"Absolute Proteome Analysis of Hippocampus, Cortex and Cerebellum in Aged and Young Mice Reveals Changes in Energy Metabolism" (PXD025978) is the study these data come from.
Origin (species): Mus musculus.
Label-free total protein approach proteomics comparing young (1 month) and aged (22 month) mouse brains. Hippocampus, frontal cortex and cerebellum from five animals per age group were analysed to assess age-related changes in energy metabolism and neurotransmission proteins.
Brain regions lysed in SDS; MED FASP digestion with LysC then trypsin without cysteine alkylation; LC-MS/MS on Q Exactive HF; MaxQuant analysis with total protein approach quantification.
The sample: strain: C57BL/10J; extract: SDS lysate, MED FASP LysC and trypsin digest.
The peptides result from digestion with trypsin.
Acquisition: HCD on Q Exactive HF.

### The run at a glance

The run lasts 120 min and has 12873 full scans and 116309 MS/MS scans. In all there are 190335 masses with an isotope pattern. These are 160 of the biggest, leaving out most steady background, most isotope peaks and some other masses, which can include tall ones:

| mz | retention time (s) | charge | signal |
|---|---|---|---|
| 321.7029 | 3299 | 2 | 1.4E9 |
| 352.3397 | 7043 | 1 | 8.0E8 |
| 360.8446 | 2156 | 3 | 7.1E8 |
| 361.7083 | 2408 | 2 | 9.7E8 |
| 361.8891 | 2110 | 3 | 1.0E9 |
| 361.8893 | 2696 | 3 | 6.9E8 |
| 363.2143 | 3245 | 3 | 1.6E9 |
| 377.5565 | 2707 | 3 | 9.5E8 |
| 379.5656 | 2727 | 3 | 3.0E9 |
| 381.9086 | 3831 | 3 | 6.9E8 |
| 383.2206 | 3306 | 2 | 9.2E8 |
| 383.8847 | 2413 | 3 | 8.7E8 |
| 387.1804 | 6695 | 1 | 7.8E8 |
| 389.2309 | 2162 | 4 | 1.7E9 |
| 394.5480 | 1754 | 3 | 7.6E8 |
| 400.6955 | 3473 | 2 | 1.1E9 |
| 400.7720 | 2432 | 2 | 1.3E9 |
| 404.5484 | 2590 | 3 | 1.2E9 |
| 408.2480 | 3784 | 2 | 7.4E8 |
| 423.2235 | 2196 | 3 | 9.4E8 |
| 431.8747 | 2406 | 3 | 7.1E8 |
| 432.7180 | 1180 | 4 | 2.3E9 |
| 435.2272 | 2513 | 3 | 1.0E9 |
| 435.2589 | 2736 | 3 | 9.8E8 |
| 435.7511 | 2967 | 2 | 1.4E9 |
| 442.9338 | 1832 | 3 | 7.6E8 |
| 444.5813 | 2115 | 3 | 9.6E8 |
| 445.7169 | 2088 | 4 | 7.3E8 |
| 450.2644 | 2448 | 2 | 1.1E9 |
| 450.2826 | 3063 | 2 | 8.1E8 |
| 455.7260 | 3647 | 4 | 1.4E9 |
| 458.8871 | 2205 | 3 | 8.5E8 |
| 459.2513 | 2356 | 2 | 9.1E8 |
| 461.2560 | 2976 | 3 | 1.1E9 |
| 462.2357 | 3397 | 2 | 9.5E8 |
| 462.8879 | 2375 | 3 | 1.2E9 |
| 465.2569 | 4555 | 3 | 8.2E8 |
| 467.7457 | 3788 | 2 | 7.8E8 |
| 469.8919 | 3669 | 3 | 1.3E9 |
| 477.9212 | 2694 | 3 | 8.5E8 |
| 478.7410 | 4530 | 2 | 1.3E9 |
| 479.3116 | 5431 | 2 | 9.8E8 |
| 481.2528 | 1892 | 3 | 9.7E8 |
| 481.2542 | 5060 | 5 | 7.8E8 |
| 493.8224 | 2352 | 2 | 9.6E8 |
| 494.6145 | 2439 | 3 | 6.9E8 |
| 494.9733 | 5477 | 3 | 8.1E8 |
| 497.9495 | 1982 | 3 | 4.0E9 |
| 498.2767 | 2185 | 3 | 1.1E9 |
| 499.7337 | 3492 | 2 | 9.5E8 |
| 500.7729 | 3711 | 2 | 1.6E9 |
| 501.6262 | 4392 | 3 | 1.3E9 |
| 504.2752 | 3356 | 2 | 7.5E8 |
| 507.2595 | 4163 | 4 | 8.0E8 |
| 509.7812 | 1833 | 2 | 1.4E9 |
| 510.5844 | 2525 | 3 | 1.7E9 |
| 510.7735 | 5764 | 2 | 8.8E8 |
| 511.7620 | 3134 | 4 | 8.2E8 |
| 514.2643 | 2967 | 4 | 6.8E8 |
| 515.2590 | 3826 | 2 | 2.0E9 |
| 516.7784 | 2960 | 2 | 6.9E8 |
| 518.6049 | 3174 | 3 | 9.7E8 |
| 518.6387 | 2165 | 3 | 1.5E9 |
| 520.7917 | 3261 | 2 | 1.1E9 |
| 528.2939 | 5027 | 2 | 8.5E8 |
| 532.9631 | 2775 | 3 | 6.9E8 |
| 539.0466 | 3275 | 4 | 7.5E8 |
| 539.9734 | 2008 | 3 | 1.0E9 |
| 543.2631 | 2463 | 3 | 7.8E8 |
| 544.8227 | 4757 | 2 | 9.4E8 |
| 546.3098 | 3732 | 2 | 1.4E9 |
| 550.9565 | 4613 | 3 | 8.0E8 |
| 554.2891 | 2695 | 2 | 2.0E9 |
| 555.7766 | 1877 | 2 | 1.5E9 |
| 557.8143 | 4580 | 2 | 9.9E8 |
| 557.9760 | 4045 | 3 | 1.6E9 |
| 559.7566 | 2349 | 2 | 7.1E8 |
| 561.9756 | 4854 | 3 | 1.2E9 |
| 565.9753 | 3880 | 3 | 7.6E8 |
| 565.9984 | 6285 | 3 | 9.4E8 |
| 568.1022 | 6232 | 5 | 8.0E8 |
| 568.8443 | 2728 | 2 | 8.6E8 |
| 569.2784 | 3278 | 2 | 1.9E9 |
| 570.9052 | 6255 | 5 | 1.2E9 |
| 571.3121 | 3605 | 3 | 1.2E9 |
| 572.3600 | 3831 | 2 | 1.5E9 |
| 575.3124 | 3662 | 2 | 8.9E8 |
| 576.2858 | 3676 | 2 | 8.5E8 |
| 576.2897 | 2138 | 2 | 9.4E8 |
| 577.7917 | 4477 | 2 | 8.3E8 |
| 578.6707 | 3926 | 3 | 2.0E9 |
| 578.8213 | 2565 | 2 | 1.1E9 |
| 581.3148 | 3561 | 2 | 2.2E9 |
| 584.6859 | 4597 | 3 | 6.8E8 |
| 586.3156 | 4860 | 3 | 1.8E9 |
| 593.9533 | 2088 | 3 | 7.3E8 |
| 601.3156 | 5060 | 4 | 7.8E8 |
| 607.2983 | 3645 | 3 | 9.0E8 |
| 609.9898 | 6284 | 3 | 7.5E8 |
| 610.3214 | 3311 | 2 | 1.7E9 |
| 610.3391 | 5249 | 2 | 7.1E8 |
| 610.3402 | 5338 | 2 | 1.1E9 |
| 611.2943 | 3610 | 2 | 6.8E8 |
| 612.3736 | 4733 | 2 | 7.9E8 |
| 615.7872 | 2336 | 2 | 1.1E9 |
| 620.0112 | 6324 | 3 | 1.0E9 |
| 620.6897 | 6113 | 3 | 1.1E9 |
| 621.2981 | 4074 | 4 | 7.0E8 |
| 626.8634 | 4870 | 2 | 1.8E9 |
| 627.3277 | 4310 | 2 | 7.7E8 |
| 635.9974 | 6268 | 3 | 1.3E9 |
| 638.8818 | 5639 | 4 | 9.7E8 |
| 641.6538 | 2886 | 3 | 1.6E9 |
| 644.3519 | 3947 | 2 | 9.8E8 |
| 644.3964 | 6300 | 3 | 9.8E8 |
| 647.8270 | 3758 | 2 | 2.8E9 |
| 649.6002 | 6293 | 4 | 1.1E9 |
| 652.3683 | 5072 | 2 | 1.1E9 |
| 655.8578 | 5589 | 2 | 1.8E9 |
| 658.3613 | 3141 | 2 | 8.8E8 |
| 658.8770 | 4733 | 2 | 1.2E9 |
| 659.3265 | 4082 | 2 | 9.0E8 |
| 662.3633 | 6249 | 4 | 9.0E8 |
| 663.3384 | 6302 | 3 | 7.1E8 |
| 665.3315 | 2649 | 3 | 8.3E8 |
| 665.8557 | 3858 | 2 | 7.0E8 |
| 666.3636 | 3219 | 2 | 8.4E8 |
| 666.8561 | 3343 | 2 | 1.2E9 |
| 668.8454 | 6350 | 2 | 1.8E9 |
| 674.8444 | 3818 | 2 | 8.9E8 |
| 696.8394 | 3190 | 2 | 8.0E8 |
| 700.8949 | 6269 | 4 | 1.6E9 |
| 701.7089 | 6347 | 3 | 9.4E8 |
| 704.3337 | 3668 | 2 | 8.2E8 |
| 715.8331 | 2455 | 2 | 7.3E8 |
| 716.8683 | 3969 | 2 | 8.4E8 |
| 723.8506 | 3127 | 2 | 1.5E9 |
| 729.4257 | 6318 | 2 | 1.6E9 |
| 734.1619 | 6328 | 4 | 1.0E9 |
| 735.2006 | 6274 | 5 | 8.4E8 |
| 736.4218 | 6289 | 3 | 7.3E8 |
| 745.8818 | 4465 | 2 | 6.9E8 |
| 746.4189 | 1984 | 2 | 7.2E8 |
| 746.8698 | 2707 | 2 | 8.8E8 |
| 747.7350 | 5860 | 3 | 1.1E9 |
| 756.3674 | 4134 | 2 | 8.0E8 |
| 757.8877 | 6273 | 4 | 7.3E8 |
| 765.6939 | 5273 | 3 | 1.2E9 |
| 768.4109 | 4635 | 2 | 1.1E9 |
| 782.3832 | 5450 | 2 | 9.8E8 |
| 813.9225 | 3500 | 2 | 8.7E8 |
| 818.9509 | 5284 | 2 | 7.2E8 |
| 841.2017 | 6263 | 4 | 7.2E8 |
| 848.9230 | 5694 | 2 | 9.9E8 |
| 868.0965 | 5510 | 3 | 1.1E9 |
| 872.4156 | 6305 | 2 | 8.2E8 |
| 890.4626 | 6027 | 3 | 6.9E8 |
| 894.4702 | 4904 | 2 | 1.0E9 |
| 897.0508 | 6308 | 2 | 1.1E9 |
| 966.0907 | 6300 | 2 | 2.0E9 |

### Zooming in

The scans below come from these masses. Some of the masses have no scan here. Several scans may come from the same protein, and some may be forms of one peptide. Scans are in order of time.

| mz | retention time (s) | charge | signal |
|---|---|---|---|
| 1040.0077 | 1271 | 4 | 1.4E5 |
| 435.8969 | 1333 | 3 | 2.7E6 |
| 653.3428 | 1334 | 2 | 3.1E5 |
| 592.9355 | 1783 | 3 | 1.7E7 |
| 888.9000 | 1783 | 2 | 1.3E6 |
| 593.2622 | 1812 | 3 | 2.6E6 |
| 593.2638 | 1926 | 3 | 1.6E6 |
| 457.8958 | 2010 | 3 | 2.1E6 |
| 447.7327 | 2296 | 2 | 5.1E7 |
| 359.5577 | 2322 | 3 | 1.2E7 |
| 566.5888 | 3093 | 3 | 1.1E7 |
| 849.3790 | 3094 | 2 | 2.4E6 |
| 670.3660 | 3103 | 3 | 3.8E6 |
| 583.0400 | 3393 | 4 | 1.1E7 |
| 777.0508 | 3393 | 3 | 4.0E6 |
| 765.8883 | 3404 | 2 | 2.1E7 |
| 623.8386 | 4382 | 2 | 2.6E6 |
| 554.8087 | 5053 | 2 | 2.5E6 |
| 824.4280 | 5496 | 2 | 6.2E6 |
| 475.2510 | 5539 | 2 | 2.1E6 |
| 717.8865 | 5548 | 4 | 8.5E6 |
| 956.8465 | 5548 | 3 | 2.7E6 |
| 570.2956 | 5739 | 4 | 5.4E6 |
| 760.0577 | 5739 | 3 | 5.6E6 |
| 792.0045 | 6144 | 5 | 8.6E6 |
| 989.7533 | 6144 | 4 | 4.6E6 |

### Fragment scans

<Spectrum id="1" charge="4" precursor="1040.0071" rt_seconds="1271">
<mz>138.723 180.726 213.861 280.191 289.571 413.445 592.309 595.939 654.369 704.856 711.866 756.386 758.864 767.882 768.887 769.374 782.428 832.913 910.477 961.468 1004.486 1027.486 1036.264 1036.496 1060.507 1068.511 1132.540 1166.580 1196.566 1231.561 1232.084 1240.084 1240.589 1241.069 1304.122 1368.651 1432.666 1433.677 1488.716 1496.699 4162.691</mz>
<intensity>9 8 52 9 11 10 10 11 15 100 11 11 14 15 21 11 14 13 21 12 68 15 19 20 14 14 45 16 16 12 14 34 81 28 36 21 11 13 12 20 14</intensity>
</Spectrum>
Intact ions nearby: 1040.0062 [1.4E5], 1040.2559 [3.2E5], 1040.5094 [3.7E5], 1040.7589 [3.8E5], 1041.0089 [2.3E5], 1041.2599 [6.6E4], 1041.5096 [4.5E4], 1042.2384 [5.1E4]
Peak labels: 704.86 (y12²⁺), 768.89 (y13²⁺), 832.91 (y14²⁺), 1004.49 (y17²⁺), 1068.51 (y18²⁺), 1132.54 (y19²⁺), 1196.57 (y20²⁺), 1240.08 (y21²⁺), 1304.12 (y22²⁺), 654.37 (b5), 782.43 (b6), 910.48 (b7), 1166.58 (b9), 711.87 (b11²⁺), 1231.56 (y21-NH3²⁺), 1240.59 (y21²⁺ M+1)
Leading candidate: IQRQQQQQQQQQQSQQQSQQQQPQSSQGTRYQTR, fairly high, 90%
Source protein: Protein kinase C binding protein 1 (Zmynd8, Q80Y82)

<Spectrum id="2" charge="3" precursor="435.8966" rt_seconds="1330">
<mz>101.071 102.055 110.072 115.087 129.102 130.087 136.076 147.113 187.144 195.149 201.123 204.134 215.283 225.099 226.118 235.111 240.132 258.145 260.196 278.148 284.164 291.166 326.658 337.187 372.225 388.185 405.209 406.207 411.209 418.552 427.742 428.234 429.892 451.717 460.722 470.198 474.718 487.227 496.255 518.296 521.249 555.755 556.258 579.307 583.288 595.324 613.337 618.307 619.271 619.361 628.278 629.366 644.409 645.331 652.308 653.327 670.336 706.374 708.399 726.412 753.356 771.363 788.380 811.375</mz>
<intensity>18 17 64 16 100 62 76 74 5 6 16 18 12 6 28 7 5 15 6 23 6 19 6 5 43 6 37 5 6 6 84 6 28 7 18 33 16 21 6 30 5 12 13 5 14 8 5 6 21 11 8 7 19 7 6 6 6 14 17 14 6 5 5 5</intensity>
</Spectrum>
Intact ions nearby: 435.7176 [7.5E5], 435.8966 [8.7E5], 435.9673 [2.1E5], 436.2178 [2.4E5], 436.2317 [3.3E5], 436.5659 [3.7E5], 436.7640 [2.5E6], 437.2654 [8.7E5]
Peak labels: 147.11 (y1), 204.13 (y2), 291.17 (y3), 405.21 (y4), 518.30 (y5), 706.37 (y7), 487.23 (b4), 129.10 (y1-H2O), 130.09 (y1-NH3), 388.19 (y4-NH3), 470.20 (b4-NH3), 235.11 (b4-H2O²⁺), 583.29 (b5-NH3), 771.36 (b7-NH3), 101.07 (a1), 429.89 (precursor-H2O³⁺)
Leading candidate: QSRDISTLNSGK, high, 99%
Source protein: Dolichyl-diphosphooligosaccharide--protein glycosyltransferase subunit 1 (Rpn1, Q91YQ5)

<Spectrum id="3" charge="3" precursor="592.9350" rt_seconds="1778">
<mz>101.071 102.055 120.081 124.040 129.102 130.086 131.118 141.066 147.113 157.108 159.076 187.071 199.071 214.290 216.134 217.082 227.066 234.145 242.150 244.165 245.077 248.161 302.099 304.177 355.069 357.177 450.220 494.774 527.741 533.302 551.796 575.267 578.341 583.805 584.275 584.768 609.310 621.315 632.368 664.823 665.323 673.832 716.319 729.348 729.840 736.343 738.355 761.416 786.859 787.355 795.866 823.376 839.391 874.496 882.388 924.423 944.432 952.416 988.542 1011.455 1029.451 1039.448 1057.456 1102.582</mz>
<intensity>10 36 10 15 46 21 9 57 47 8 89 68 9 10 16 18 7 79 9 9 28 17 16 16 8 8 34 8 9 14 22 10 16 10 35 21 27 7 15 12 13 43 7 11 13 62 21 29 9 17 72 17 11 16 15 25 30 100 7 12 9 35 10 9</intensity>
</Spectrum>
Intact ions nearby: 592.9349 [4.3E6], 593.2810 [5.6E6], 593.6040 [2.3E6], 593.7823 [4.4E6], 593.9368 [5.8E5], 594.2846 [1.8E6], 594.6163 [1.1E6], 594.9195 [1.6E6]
Peak labels: 147.11 (y1), 248.16 (y2), 533.30 (y4), 632.37 (y5), 761.42 (y6), 874.50 (y7), 988.54 (y8), 494.77 (y8²⁺), 1102.58 (y9), 551.80 (y9²⁺), 609.31 (y10²⁺), 673.83 (y11²⁺), 738.36 (y12²⁺), 795.87 (y13²⁺), 187.07 (b2), 302.10 (b3), 129.10 (y1-H2O), 130.09 (y1-NH3), 664.82 (y11-H2O²⁺), 665.32 (y11-NH3²⁺), 729.35 (y12-H2O²⁺), 729.84 (y12-NH3²⁺), 786.86 (y13-H2O²⁺), 787.36 (y13-NH3²⁺), 159.08 (a2), 217.08 (int. ED-CO), 227.07 (int. ED-H2O), 245.08 (int. ED), 357.18 (int. NLE), 102.06 (imm. E)
Leading candidate: GEDEEDNNLEVRETK, high, 99%
Source protein: Dolichyl-diphosphooligosaccharide--protein glycosyltransferase subunit 1 (Rpn1, Q91YQ5)
Apparently also in the isolation window: RFPGYDSESK (2+, m/z 593.28): 234.15 (y2), 304.18 (b2), 450.22 (y4), 621.32 (b5), 736.34 (b6), 823.38 (b7), 882.39 (y8), 952.42 (b8), 1029.45 (y9), 1039.45 (b9)

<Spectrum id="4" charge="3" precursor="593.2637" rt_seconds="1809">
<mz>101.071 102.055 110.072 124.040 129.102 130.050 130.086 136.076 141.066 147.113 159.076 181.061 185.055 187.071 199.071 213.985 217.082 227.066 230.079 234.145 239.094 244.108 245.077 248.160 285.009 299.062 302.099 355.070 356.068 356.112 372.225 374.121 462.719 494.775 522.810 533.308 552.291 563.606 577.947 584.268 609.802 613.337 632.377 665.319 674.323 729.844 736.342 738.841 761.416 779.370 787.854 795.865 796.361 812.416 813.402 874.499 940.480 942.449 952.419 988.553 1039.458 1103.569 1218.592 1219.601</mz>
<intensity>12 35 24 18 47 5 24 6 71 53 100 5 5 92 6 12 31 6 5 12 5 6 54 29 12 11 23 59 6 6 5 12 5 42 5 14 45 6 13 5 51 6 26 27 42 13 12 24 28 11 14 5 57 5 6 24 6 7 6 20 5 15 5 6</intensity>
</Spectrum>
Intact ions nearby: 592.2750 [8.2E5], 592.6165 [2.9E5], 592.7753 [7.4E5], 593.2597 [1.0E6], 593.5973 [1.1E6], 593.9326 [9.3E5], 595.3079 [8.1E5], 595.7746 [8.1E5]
Compared with scan 3, this peptide measures about 0.99 Da heavier. The peaks in common include scan 3's b3, y1, y2, y4, y5, y6, y7 and y8²⁺. Moved by the same mass, divided by the ion's charge: scan 3's y9 to 1103.57, y9²⁺ to 552.29, y10²⁺ to 609.80, y11²⁺ to 674.32, y12²⁺ to 738.84.
Peak labels: 147.11 (y1), 248.16 (y2), 533.31 (y4), 632.38 (y5), 761.42 (y6), 874.50 (y7), 494.78 (y8²⁺), 1103.57 (y9), 552.29 (y9²⁺), 1218.59 (y10), 609.80 (y10²⁺), 674.32 (y11²⁺), 738.84 (y12²⁺), 796.36 (y13²⁺), 187.07 (b2), 302.10 (b3), 129.10 (y1-H2O), 130.09 (y1-NH3), 665.32 (y11-H2O²⁺), 729.84 (y12-H2O²⁺), 159.08 (a2), 217.08 (int. ED-CO), 227.07 (int. ED-H2O), 230.08 (int. N[Deamidated]N), 245.08 (int. ED), 356.11 (int. EDE-H2O), 374.12 (int. EDE), 102.06 (imm. E), 1219.60 (y10 M+1)
Leading candidate: GEDEEDN[Deamidated]NLEVRETK, high, 98%
Source protein: Dolichyl-diphosphooligosaccharide--protein glycosyltransferase subunit 1 (Rpn1, Q91YQ5)

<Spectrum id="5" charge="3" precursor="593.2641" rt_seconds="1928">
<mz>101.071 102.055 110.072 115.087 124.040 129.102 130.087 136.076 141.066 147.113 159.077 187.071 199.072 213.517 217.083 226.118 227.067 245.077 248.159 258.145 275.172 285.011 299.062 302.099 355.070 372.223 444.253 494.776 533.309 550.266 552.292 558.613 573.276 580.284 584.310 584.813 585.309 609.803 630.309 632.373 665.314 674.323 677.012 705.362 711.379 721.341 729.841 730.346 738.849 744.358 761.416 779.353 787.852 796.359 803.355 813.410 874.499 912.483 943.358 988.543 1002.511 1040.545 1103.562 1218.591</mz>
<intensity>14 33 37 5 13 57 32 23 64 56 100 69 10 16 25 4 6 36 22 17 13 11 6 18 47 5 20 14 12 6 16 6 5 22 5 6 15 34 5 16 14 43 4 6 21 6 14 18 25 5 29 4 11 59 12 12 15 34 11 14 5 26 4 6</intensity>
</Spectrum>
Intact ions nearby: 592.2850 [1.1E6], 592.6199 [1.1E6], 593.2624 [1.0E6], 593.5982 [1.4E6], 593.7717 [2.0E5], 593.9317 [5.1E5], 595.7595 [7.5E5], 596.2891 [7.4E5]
Same precursor as scan 4, but 2 min later. The peaks in common include scan 4's y8²⁺, y9, y9²⁺, y10, y10²⁺, y11²⁺, y12²⁺ and y13²⁺.
Peak labels: 147.11 (y1), 248.16 (y2), 533.31 (y4), 632.37 (y5), 761.42 (y6), 874.50 (y7), 988.54 (y8), 494.78 (y8²⁺), 1103.56 (y9), 552.29 (y9²⁺), 1218.59 (y10), 609.80 (y10²⁺), 674.32 (y11²⁺), 738.85 (y12²⁺), 796.36 (y13²⁺), 187.07 (b2), 302.10 (b3), 129.10 (y1-H2O), 130.09 (y1-NH3), 665.31 (y11-H2O²⁺), 729.84 (y12-H2O²⁺), 787.85 (y13-NH3²⁺), 159.08 (a2), 217.08 (int. ED-CO), 227.07 (int. ED-H2O), 245.08 (int. ED), 102.06 (imm. E), 730.35 (y12-H2O²⁺ M+1)
Leading candidate: GEDEEDN[Deamidated]NLEVRETK, high, 99%
Source protein: Dolichyl-diphosphooligosaccharide--protein glycosyltransferase subunit 1 (Rpn1, Q91YQ5)

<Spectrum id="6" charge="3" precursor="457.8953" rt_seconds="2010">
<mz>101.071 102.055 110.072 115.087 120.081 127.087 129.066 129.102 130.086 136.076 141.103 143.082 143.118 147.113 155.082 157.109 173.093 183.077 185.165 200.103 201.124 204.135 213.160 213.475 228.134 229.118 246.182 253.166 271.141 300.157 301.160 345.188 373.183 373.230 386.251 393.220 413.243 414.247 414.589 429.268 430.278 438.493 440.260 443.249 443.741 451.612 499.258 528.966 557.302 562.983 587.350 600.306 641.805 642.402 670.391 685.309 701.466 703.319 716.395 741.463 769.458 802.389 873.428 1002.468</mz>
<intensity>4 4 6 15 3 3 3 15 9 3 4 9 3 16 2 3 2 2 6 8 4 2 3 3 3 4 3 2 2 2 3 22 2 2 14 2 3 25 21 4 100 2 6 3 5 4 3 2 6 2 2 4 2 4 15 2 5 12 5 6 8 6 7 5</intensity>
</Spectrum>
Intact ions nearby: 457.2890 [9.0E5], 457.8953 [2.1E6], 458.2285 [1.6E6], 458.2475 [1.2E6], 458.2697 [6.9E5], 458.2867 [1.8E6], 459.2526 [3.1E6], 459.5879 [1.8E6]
Peak labels: 147.11 (y1), 204.14 (y2), 600.31 (y6), 703.32 (y7), 802.39 (y8), 1002.47 (y10), 143.08 (b2), 200.10 (b3), 271.14 (b4), 129.10 (y1-H2O), 130.09 (y1-NH3), 685.31 (y7-H2O), 115.09 (a2), 228.13 (int. GAV), 300.16 (int. AVE), 102.06 (imm. E), 110.07 (imm. H)
Leading candidate: AAGAVEAVCTGHTGK, high, 99%
Source protein: Serine/threonine-protein phosphatase 6 regulatory subunit 2 (Ppp6r2, Q8R3Q2)

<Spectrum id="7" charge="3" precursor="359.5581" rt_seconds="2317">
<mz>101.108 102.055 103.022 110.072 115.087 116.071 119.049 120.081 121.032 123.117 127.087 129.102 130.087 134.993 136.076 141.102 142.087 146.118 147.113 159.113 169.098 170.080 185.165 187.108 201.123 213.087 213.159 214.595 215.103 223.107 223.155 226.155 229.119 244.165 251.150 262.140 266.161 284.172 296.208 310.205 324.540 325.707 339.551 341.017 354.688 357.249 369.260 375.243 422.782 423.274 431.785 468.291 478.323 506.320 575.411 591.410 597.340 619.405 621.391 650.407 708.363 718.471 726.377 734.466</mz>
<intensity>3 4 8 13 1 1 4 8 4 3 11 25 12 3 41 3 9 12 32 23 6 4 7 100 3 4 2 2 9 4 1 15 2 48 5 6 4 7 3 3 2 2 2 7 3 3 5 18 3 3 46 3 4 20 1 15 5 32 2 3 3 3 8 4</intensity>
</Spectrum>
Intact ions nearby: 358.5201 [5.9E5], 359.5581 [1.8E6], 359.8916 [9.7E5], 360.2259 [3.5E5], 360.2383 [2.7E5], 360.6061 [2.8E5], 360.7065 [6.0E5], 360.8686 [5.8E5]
Peak labels: 147.11 (y1), 244.17 (y2), 357.25 (y3), 650.41 (y5), 325.71 (y5²⁺), 375.24 (y6²⁺), 431.79 (y7²⁺), 215.10 (b2), 129.10 (y1-H2O), 130.09 (y1-NH3), 226.16 (y2-H2O), 423.27 (y7-NH3²⁺), 187.11 (a2), 185.17 (int. VL-CO), 213.16 (int. VL), 223.16 (int. HL-CO), 251.15 (int. HL), 369.26 (int. LVR), 506.32 (int. LVRH), 101.11 (imm. K), 110.07 (imm. H)
Leading candidate: DVLVRHLPK, high, 99%
Source protein: Transportin-1 (Tnpo1, Q8BFY9)

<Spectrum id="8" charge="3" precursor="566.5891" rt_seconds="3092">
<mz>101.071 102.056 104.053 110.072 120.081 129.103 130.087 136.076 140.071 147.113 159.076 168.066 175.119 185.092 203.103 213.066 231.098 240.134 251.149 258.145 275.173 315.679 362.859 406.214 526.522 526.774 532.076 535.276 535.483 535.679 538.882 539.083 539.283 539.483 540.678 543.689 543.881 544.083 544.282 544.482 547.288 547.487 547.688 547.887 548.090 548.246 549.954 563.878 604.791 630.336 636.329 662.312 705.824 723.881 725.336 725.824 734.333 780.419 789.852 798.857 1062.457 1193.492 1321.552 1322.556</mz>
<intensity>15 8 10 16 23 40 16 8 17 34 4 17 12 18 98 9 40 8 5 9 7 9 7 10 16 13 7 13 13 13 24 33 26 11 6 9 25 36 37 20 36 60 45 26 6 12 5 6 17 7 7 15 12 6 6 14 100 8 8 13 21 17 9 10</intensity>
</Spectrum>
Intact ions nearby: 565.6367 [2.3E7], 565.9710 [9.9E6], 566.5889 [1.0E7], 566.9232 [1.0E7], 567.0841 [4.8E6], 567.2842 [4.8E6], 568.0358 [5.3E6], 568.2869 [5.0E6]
Peak labels: 147.11 (y1), 275.17 (y2), 406.21 (y3), 548.25 (y9²⁺), 604.79 (y10²⁺), 662.31 (y11²⁺), 705.82 (y12²⁺), 734.33 (y13²⁺), 798.86 (y14²⁺), 231.10 (b2), 129.10 (y1-H2O), 130.09 (y1-NH3), 258.15 (y2-NH3), 725.34 (y13-H2O²⁺), 725.82 (y13-NH3²⁺), 789.85 (y14-H2O²⁺), 203.10 (a2), 101.07 (imm. Q), 102.06 (imm. E), 104.05 (imm. M)
Leading candidate: TEGSDLCDRVSEMQK, high, 99%
Source protein: Dolichyl-diphosphooligosaccharide--protein glycosyltransferase subunit 1 (Rpn1, Q91YQ5)

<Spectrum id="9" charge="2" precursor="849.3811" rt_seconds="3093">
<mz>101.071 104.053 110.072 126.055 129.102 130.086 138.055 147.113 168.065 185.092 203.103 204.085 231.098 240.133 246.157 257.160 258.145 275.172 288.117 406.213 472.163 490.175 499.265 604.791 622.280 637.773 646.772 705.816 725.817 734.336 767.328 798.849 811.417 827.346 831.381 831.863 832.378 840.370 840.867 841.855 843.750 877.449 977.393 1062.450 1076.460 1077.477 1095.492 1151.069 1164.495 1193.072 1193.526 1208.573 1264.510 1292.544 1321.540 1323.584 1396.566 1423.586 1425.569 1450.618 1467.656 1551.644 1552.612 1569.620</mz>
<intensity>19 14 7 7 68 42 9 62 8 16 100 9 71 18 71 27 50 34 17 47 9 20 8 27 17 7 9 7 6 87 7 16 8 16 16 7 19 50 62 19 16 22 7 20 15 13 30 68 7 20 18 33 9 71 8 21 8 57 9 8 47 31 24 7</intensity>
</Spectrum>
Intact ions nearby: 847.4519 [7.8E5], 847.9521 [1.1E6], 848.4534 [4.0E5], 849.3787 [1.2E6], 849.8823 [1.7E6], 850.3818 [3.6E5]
Same neutral mass as scan 8, in a different charge state and at about the same time. Shared peaks include that scan's b2, y1, y2, y3, y10²⁺, y12²⁺, y13²⁺ and y14²⁺.
Peak labels: 147.11 (y1), 275.17 (y2), 406.21 (y3), 622.28 (y5), 877.45 (y7), 1095.49 (y9), 1208.57 (y10), 604.79 (y10²⁺), 1323.58 (y11), 705.82 (y12²⁺), 1467.66 (y13), 734.34 (y13²⁺), 798.85 (y14²⁺), 231.10 (b2), 288.12 (b3), 490.18 (b5), 977.39 (b9), 1076.46 (b10), 1292.54 (b12), 646.77 (b12²⁺), 1423.59 (b13), 1551.64 (b14), 129.10 (y1-H2O), 130.09 (y1-NH3), 257.16 (y2-H2O), 258.15 (y2-NH3), 1077.48 (y9-H2O), 1450.62 (y13-NH3), 725.82 (y13-NH3²⁺), 472.16 (b5-H2O), 637.77 (b12-H2O²⁺), 767.33 (b14-H2O²⁺), 203.10 (a2), 840.37 (precursor-H2O²⁺), 840.87 (precursor-NH3²⁺), 101.07 (imm. Q), 104.05 (imm. M)
Leading candidate: TEGSDLCDRVSEMQK, high, 99%
Source protein: Dolichyl-diphosphooligosaccharide--protein glycosyltransferase subunit 1 (Rpn1, Q91YQ5)

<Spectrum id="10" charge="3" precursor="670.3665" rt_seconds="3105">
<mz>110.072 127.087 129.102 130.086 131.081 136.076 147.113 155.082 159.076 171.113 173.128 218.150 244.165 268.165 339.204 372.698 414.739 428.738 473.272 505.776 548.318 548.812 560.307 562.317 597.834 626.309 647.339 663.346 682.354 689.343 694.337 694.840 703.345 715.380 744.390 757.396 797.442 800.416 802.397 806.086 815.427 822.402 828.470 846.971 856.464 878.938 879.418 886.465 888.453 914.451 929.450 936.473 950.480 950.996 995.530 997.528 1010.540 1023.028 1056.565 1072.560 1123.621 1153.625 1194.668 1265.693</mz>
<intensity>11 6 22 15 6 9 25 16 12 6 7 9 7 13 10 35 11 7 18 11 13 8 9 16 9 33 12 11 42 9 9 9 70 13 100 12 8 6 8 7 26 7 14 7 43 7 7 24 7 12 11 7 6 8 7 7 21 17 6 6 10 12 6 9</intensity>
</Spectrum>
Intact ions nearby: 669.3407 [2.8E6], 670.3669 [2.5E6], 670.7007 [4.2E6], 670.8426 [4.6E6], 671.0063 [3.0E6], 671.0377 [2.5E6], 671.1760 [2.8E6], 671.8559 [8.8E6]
Peak labels: 147.11 (y1), 473.27 (y4), 560.31 (y5), 647.34 (y6), 744.39 (y7), 372.70 (y7²⁺), 815.43 (y8), 886.47 (y9), 1056.57 (y11), 1153.63 (y12), 797.44 (y16²⁺), 846.97 (y17²⁺), 159.08 (b2), 757.40 (b8), 856.46 (b9), 428.74 (b9²⁺), 1010.54 (b11), 505.78 (b11²⁺), 1123.62 (b12), 562.32 (b12²⁺), 1194.67 (b13), 597.83 (b13²⁺), 1265.69 (b14), 129.10 (y1-H2O), 130.09 (y1-NH3), 131.08 (a2), 828.47 (a9), 127.09 (int. PG-CO), 155.08 (int. PG), 171.11 (int. AV), 268.17 (int. PGL), 339.20 (int. PGLA)
Leading candidate: TGSAVARNVPGLAAPSSPTQK, high, 99%
Source protein: Serine/threonine-protein phosphatase 6 regulatory subunit 2 (Ppp6r2, Q8R3Q2)

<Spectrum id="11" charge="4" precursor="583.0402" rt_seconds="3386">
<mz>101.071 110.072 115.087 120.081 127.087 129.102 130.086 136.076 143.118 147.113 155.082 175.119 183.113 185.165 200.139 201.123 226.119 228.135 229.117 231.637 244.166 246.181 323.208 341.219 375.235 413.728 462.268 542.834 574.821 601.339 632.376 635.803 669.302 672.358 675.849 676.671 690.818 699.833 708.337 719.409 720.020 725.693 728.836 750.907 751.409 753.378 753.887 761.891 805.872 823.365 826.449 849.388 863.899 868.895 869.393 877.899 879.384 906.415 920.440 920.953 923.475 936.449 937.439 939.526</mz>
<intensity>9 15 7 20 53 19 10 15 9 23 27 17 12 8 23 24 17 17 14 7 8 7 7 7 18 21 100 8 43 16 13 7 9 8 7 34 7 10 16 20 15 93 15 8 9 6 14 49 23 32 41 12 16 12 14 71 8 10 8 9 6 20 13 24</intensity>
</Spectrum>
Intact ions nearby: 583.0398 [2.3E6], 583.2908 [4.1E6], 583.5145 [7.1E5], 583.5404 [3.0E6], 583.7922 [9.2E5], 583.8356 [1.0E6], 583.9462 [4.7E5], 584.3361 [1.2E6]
Peak labels: 175.12 (y1), 375.24 (y3), 462.27 (y4), 231.64 (y4²⁺), 632.38 (y6), 719.41 (y7), 672.36 (y12²⁺), 753.89 (y13²⁺), 676.67 (y17³⁺), 725.69 (y18³⁺), 155.08 (b2), 635.80 (b10²⁺), 699.83 (b11²⁺), 805.87 (b13²⁺), 849.39 (b14²⁺), 877.90 (b15²⁺), 868.90 (b15-H2O²⁺), 869.39 (b15-NH3²⁺), 127.09 (a2), 183.11 (int. IS-H2O), 201.12 (int. IS), 226.12 (int. QP), 101.07 (imm. Q), 120.08 (imm. F), 136.08 (imm. Y)
Leading candidate: GPFSRYDYQRQPDSGISSIR, high, 99%
Source protein: Dolichyl-diphosphooligosaccharide--protein glycosyltransferase subunit 1 (Rpn1, Q91YQ5)

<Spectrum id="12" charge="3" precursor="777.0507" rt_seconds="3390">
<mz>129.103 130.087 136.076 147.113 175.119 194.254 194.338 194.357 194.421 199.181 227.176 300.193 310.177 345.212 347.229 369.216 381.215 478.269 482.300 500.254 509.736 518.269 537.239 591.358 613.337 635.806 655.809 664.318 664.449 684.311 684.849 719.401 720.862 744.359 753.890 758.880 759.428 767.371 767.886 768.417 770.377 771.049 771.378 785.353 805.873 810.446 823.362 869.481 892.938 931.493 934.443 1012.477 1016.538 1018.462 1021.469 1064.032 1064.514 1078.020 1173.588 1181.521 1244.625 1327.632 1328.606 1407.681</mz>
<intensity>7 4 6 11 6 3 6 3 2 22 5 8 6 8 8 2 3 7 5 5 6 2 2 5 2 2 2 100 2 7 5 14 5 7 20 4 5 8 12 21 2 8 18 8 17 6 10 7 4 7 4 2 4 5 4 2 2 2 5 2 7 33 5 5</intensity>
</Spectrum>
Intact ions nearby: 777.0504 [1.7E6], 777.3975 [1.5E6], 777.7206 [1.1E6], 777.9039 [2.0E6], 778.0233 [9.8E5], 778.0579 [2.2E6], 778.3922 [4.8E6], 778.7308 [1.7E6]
The same neutral mass as scan 11, in a different charge state and at about the same time. Shared peaks include scan 11's b10²⁺, b13²⁺, y1, y7 and y13²⁺.
Peak labels: 175.12 (y1), 719.40 (y7), 931.49 (y9), 753.89 (y13²⁺), 892.94 (y15²⁺), 823.36 (b7), 635.81 (b10²⁺), 805.87 (b13²⁺), 934.44 (b16²⁺), 1021.47 (b18²⁺), 1078.02 (b19²⁺), 1012.48 (b18-H2O²⁺), 771.05 (precursor-H2O³⁺), 771.38 (precursor-NH3³⁺), 136.08 (imm. Y)
Leading candidate: GPFSRYDYQRQPDSGISSIR, fairly high, 90%
Source protein: Dolichyl-diphosphooligosaccharide--protein glycosyltransferase subunit 1 (Rpn1, Q91YQ5)
Apparently also in the isolation window: IIPGSRADFSEAYK (2+, m/z 777.40): 147.11 (y1), 227.18 (b2), 310.18 (y2), 381.22 (y3), 744.36 (y6), 810.45 (b8), 1173.59 (b11), 1244.63 (b12), 1327.63 (y12)

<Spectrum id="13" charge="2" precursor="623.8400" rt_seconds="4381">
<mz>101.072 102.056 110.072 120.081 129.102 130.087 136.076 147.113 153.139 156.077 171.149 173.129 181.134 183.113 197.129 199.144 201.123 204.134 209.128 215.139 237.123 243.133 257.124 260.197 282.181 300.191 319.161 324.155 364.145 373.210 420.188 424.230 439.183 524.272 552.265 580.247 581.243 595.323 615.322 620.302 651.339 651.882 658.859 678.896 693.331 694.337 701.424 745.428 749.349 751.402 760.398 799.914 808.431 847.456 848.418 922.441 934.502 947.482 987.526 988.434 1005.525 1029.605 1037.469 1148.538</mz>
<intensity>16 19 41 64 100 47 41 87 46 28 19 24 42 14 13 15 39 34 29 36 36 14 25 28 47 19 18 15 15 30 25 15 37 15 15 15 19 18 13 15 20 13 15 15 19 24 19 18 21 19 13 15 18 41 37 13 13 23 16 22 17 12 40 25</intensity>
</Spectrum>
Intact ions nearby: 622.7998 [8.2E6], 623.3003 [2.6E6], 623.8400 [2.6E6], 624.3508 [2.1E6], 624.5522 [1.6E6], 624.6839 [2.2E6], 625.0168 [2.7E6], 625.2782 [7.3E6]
Peak labels: 156.08 (y1), 257.12 (y2), 420.19 (y3), 620.30 (y5), 749.35 (y6), 848.42 (y7), 947.48 (y8), 201.12 (b2), 300.19 (b3), 183.11 (b2-H2O), 282.18 (b3-H2O), 173.13 (a2), 615.32 (precursor-NH3²⁺), 102.06 (imm. E), 110.07 (imm. H), 136.08 (imm. Y)
Leading candidate: ISVVVETVYTH, high, 99%
Source protein: Dolichyl-diphosphooligosaccharide--protein glycosyltransferase subunit 1 (Rpn1, Q91YQ5)

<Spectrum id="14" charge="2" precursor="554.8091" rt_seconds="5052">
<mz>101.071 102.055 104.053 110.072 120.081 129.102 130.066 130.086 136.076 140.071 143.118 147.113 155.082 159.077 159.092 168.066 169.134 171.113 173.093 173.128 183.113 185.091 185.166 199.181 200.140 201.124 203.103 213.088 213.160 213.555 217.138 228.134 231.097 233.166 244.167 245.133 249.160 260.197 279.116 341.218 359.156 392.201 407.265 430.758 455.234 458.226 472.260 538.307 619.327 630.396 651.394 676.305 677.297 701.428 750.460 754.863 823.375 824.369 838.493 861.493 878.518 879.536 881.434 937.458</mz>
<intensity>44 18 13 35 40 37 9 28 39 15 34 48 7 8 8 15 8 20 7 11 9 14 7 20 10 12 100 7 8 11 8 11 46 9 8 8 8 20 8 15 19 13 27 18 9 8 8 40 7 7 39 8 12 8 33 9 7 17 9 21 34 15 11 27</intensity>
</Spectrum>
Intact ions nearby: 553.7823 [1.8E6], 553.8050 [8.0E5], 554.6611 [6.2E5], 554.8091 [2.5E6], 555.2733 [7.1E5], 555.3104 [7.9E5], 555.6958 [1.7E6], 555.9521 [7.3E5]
Peak labels: 147.11 (y1), 260.20 (y2), 407.27 (y3), 538.31 (y4), 651.39 (y5), 750.46 (y6), 878.52 (y7), 231.10 (b2), 359.16 (b3), 458.23 (b4), 129.10 (y1-H2O), 130.09 (y1-NH3), 861.49 (y7-NH3), 213.09 (b2-H2O), 203.10 (a2), 185.17 (int. VI-CO), 200.14 (int. QV-CO), 213.16 (int. VI), 217.14 (int. IM-CO), 228.13 (int. QV), 245.13 (int. IM), 279.12 (int. MF), 341.22 (int. QVI), 392.20 (int. IMF), 472.26 (int. QVIM), 101.07 (imm. Q), 102.06 (imm. E), 104.05 (imm. M), 120.08 (imm. F)
Leading candidate: TEQVIMFLK, high, 99%
Source protein: Serine/threonine-protein phosphatase 6 regulatory subunit 2 (Ppp6r2, Q8R3Q2)

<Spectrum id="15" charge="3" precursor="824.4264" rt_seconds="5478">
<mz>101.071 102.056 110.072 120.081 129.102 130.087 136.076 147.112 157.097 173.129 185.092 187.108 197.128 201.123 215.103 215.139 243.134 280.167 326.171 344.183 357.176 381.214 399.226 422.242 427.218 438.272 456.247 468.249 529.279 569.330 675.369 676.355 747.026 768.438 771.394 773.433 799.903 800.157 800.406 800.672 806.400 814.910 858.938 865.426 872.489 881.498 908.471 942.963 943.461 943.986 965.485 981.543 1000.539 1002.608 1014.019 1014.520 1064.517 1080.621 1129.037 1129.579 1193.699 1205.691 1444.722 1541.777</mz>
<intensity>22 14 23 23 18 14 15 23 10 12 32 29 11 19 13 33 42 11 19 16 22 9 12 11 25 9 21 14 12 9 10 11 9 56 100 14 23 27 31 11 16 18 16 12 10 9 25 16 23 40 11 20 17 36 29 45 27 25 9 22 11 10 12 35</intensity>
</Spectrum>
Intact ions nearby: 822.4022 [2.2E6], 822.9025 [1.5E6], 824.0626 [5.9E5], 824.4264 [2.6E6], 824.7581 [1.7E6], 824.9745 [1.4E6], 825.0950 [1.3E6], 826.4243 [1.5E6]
Peak labels: 147.11 (y1), 422.24 (y3), 773.43 (y6), 872.49 (y7), 1444.72 (y12), 1541.78 (y13), 771.39 (y13²⁺), 814.91 (y14²⁺), 865.43 (y15²⁺), 965.49 (y17²⁺), 1014.02 (y18²⁺), 243.13 (b2), 344.18 (b3), 129.10 (y1-H2O), 130.09 (y1-NH3), 806.40 (y14-NH3²⁺), 326.17 (b3-H2O), 427.22 (b4-H2O), 215.14 (a2), 399.23 (int. TPSI), 101.07 (imm. Q), 102.06 (imm. E), 110.07 (imm. H), 120.08 (imm. F), 1014.52 (y18²⁺ M+1)
Leading candidate: LETTPSITSPPENTMVTHLFQK, high, 99%
Source protein: Serine/threonine-protein phosphatase 6 regulatory subunit 2 (Ppp6r2, Q8R3Q2)

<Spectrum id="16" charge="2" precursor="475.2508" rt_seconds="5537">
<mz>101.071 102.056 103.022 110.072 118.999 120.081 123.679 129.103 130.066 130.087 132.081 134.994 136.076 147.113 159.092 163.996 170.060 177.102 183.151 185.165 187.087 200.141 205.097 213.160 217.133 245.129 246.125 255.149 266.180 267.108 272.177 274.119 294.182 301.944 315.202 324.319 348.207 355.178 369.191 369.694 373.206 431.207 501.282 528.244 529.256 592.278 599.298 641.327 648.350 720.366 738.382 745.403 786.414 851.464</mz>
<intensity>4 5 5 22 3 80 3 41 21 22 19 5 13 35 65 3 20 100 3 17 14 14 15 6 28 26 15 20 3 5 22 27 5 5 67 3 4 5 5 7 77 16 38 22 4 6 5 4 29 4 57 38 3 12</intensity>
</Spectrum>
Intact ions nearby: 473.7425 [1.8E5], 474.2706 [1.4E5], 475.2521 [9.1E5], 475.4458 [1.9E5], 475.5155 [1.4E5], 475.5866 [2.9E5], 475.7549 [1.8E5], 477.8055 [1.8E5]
Peak labels: 147.11 (y1), 315.20 (y3), 501.28 (y4), 648.35 (y5), 745.40 (y6), 373.21 (y6²⁺), 205.10 (b2), 129.10 (y1-H2O), 130.09 (y1-NH3), 200.14 (y2-H2O), 187.09 (b2-H2O), 431.21 (b4-H2O), 177.10 (a2), 217.13 (int. FP-CO), 245.13 (int. FP), 355.18 (int. WPA), 599.30 (int. PFWPA), 120.08 (imm. F), 159.09 (imm. W)
Leading candidate: GFPFWPAK, high, 99%
Source protein: Protein kinase C binding protein 1 (Zmynd8, Q80Y82)

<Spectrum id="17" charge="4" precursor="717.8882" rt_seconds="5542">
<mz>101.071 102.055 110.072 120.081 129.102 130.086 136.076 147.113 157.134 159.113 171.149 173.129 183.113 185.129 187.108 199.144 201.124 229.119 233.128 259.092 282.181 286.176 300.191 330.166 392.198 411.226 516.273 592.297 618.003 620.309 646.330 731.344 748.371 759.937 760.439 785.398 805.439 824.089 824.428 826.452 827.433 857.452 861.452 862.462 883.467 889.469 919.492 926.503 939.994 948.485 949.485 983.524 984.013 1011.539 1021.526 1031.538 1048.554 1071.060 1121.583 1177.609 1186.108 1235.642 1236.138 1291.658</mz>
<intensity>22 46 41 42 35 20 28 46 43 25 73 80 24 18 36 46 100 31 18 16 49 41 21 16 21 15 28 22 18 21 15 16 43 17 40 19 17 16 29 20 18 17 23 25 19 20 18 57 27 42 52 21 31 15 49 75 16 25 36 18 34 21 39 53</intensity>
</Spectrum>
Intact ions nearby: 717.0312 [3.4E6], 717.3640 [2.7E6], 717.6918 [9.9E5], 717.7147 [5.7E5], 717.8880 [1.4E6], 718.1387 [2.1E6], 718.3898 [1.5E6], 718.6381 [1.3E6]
Peak labels: 147.11 (y1), 592.30 (y5), 1031.54 (y9), 516.27 (y9²⁺), 1291.66 (y11), 646.33 (y11²⁺), 889.47 (y15²⁺), 939.99 (y16²⁺), 1021.53 (y17²⁺), 1071.06 (y18²⁺), 1121.58 (y19²⁺), 1186.11 (y20²⁺), 1235.64 (y21²⁺), 824.09 (y21³⁺), 201.12 (b2), 300.19 (b3), 919.49 (b16²⁺), 129.10 (y1-H2O), 130.09 (y1-NH3), 183.11 (b2-H2O), 282.18 (b3-H2O), 173.13 (a2), 159.11 (int. SV-CO), 171.15 (int. VV-CO), 187.11 (int. SV), 199.14 (int. VV), 229.12 (int. VE), 286.18 (int. SVV), 330.17 (int. VET), 101.07 (imm. Q), 102.06 (imm. E), 110.07 (imm. H), 136.08 (imm. Y), 824.43 (y21³⁺ M+1), 1236.14 (y21²⁺ M+1)
Leading candidate: ISVVVETVYTHVLHPYPTQITQSEK, high, 99%
Source protein: Dolichyl-diphosphooligosaccharide--protein glycosyltransferase subunit 1 (Rpn1, Q91YQ5)
Apparently also in the isolation window: VTQLDSTVEEVSLQDINMK (3+, m/z 717.03): 392.20 (y3), 620.31 (y5), 748.37 (y6), 861.45 (y7), 948.49 (y8)

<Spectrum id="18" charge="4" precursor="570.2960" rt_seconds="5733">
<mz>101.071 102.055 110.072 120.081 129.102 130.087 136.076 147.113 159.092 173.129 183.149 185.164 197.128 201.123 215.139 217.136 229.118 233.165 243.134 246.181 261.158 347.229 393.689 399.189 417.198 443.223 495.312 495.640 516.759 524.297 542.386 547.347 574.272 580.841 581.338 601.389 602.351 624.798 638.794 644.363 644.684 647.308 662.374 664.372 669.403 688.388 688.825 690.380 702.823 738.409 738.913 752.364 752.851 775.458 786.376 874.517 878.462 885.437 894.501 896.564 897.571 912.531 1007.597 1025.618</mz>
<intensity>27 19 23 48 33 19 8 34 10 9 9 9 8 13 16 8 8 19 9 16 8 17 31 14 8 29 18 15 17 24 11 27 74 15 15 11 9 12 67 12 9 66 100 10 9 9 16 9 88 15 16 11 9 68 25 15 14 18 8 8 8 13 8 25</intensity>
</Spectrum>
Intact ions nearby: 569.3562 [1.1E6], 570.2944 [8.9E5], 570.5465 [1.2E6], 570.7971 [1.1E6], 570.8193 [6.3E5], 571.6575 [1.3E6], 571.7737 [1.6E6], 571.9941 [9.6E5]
Peak labels: 147.11 (y1), 246.18 (y2), 347.23 (y3), 547.35 (y5), 662.37 (y6), 775.46 (y7), 874.52 (y8), 786.38 (b6), 393.69 (b6²⁺), 885.44 (b7), 443.22 (b7²⁺), 516.76 (b8²⁺), 574.27 (b9²⁺), 638.79 (b10²⁺), 702.82 (b11²⁺), 752.36 (b12²⁺), 129.10 (y1-H2O), 130.09 (y1-NH3), 644.36 (y6-H2O), 173.13 (int. SL-CO), 197.13 (int. LT-H2O), 201.12 (int. SL), 215.14 (int. LT), 229.12 (int. ID), 417.20 (int. DSLT), 101.07 (imm. Q), 102.06 (imm. E), 110.07 (imm. H), 120.08 (imm. F)
Leading candidate: MRFVDHVFDEQVIDSLTVK, high, 99%
Source protein: Dolichyl-diphosphooligosaccharide--protein glycosyltransferase subunit 1 (Rpn1, Q91YQ5)

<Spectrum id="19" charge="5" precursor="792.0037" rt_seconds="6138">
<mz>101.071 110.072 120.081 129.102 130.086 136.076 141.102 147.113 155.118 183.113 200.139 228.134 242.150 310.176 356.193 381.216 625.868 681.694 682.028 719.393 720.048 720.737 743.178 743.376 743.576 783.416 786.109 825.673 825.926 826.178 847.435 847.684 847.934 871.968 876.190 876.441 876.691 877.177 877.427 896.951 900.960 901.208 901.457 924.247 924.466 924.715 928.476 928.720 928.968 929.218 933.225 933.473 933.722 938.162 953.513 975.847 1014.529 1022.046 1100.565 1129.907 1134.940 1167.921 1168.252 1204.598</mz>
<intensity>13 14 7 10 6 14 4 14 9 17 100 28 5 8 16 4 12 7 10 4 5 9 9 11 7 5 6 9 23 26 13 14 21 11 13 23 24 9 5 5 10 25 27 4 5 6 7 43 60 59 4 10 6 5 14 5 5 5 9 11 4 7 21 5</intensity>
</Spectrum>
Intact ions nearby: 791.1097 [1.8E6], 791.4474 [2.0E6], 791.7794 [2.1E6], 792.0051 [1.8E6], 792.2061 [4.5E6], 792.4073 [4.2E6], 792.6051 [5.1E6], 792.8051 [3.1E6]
Peak labels: 147.11 (y1), 310.18 (y2), 381.22 (y3), 625.87 (y11²⁺), 871.97 (y15²⁺), 953.51 (y16²⁺), 1022.05 (y17²⁺), 681.69 (y17³⁺), 719.39 (y18³⁺), 1100.57 (y28³⁺), 1167.92 (y30³⁺), 228.13 (b2), 356.19 (b3), 129.10 (y1-H2O), 130.09 (y1-NH3), 200.14 (a2), 101.07 (imm. Q), 110.07 (imm. H), 120.08 (imm. F), 136.08 (imm. Y), 682.03 (y17³⁺ M+1), 1168.25 (y30³⁺ M+1)
Leading candidate: NIQVDSPYDISRAPDELHYTYLDTFGRPVIVAYK, fairly high, 90%
Source protein: Dolichyl-diphosphooligosaccharide--protein glycosyltransferase subunit 1 (Rpn1, Q91YQ5)

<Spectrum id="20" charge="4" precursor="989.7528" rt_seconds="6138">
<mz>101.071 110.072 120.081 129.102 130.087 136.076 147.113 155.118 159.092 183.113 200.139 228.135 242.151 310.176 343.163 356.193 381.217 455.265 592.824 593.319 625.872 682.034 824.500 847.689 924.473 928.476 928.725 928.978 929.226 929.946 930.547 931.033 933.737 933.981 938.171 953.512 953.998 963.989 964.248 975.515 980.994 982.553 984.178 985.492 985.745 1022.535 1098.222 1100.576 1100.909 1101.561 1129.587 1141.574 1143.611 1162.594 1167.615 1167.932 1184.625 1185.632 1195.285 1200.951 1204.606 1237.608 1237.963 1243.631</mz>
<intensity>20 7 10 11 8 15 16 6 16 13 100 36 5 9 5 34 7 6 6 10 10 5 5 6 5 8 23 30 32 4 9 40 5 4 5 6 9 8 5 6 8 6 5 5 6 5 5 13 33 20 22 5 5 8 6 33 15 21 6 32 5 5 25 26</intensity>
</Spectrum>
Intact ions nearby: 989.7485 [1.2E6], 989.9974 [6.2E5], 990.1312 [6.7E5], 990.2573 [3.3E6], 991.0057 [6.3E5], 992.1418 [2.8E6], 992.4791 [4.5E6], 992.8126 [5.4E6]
Same neutral mass as scan 19, in a different charge state and at about the same time. The peaks in common include scan 19's b3, y1, y2, y3, y11²⁺, y16²⁺, y28³⁺ and y30³⁺.
Peak labels: 147.11 (y1), 310.18 (y2), 381.22 (y3), 625.87 (y11²⁺), 953.51 (y16²⁺), 975.52 (y25³⁺), 1100.58 (y28³⁺), 1129.59 (y29³⁺), 1167.93 (y30³⁺), 1200.95 (y31³⁺), 1243.63 (y32³⁺), 228.14 (b2), 356.19 (b3), 455.27 (b4), 129.10 (y1-H2O), 130.09 (y1-NH3), 200.14 (a2), 985.49 (precursor-NH3⁴⁺), 242.15 (int. IQ), 343.16 (int. QVD), 101.07 (imm. Q), 110.07 (imm. H), 120.08 (imm. F), 136.08 (imm. Y), 985.75 (precursor-NH3⁴⁺ M+1), 1100.91 (y28³⁺ M+1)
Leading candidate: NIQVDSPYDISRAPDELHYTYLDTFGRPVIVAYK, fairly high, 90%
Source protein: Dolichyl-diphosphooligosaccharide--protein glycosyltransferase subunit 1 (Rpn1, Q91YQ5)

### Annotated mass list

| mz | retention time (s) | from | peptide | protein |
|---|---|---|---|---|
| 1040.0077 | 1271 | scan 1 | IQRQQQQQQQQQQSQQQSQQQQPQSSQGTRYQTR | Zmynd8 |
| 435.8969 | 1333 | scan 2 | QSRDISTLNSGK | Rpn1 |
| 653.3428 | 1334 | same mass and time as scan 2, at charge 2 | QSRDISTLNSGK | Rpn1 |
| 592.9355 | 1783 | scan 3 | GEDEEDNNLEVRETK | Rpn1 |
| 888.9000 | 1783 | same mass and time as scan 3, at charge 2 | GEDEEDNNLEVRETK | Rpn1 |
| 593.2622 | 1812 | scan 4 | GEDEEDN[Deamidated]NLEVRETK | Rpn1 |
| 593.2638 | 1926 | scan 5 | GEDEEDN[Deamidated]NLEVRETK | Rpn1 |
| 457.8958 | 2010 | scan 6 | AAGAVEAVCTGHTGK | Ppp6r2 |
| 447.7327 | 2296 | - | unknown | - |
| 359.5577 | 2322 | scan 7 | DVLVRHLPK | Tnpo1 |
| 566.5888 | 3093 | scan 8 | TEGSDLCDRVSEMQK | Rpn1 |
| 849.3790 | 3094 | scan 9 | TEGSDLCDRVSEMQK | Rpn1 |
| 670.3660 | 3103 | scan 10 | TGSAVARNVPGLAAPSSPTQK | Ppp6r2 |
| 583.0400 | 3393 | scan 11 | GPFSRYDYQRQPDSGISSIR | Rpn1 |
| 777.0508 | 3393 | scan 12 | GPFSRYDYQRQPDSGISSIR | Rpn1 |
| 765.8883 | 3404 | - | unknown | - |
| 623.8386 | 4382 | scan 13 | ISVVVETVYTH | Rpn1 |
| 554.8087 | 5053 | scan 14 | TEQVIMFLK | Ppp6r2 |
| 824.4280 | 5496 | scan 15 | LETTPSITSPPENTMVTHLFQK | Ppp6r2 |
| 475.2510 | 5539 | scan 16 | GFPFWPAK | Zmynd8 |
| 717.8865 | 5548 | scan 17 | ISVVVETVYTHVLHPYPTQITQSEK | Rpn1 |
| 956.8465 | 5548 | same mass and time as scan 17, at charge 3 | ISVVVETVYTHVLHPYPTQITQSEK | Rpn1 |
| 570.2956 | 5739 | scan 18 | MRFVDHVFDEQVIDSLTVK | Rpn1 |
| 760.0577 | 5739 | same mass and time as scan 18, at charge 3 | MRFVDHVFDEQVIDSLTVK | Rpn1 |
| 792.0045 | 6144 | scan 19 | NIQVDSPYDISRAPDELHYTYLDTFGRPVIVAYK | Rpn1 |
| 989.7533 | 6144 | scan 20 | NIQVDSPYDISRAPDELHYTYLDTFGRPVIVAYK | Rpn1 |

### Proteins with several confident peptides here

- Scans 1 and 16: 2 peptides of Protein kinase C binding protein 1 (Zmynd8, Q80Y82). These scans cover residues 311-318 and 867-900 of its 1255 residues.
- Scans 2, 3, 4, 5, 8, 9, 11, 12, 13, 17, 18, 19 and 20: 8 peptides of Dolichyl-diphosphooligosaccharide--protein glycosyltransferase subunit 1 (Rpn1, Q91YQ5). These scans cover residues 91-105, 128-152, 260-279, 354-372, 381-414, 506-517 and 540-554 of its 608 residues.
- Scans 6, 10, 14 and 15: 4 peptides of Serine/threonine-protein phosphatase 6 regulatory subunit 2 (Ppp6r2, Q8R3Q2). These scans cover residues 136-144, 430-451, 654-674 and 804-818 of its 923 residues.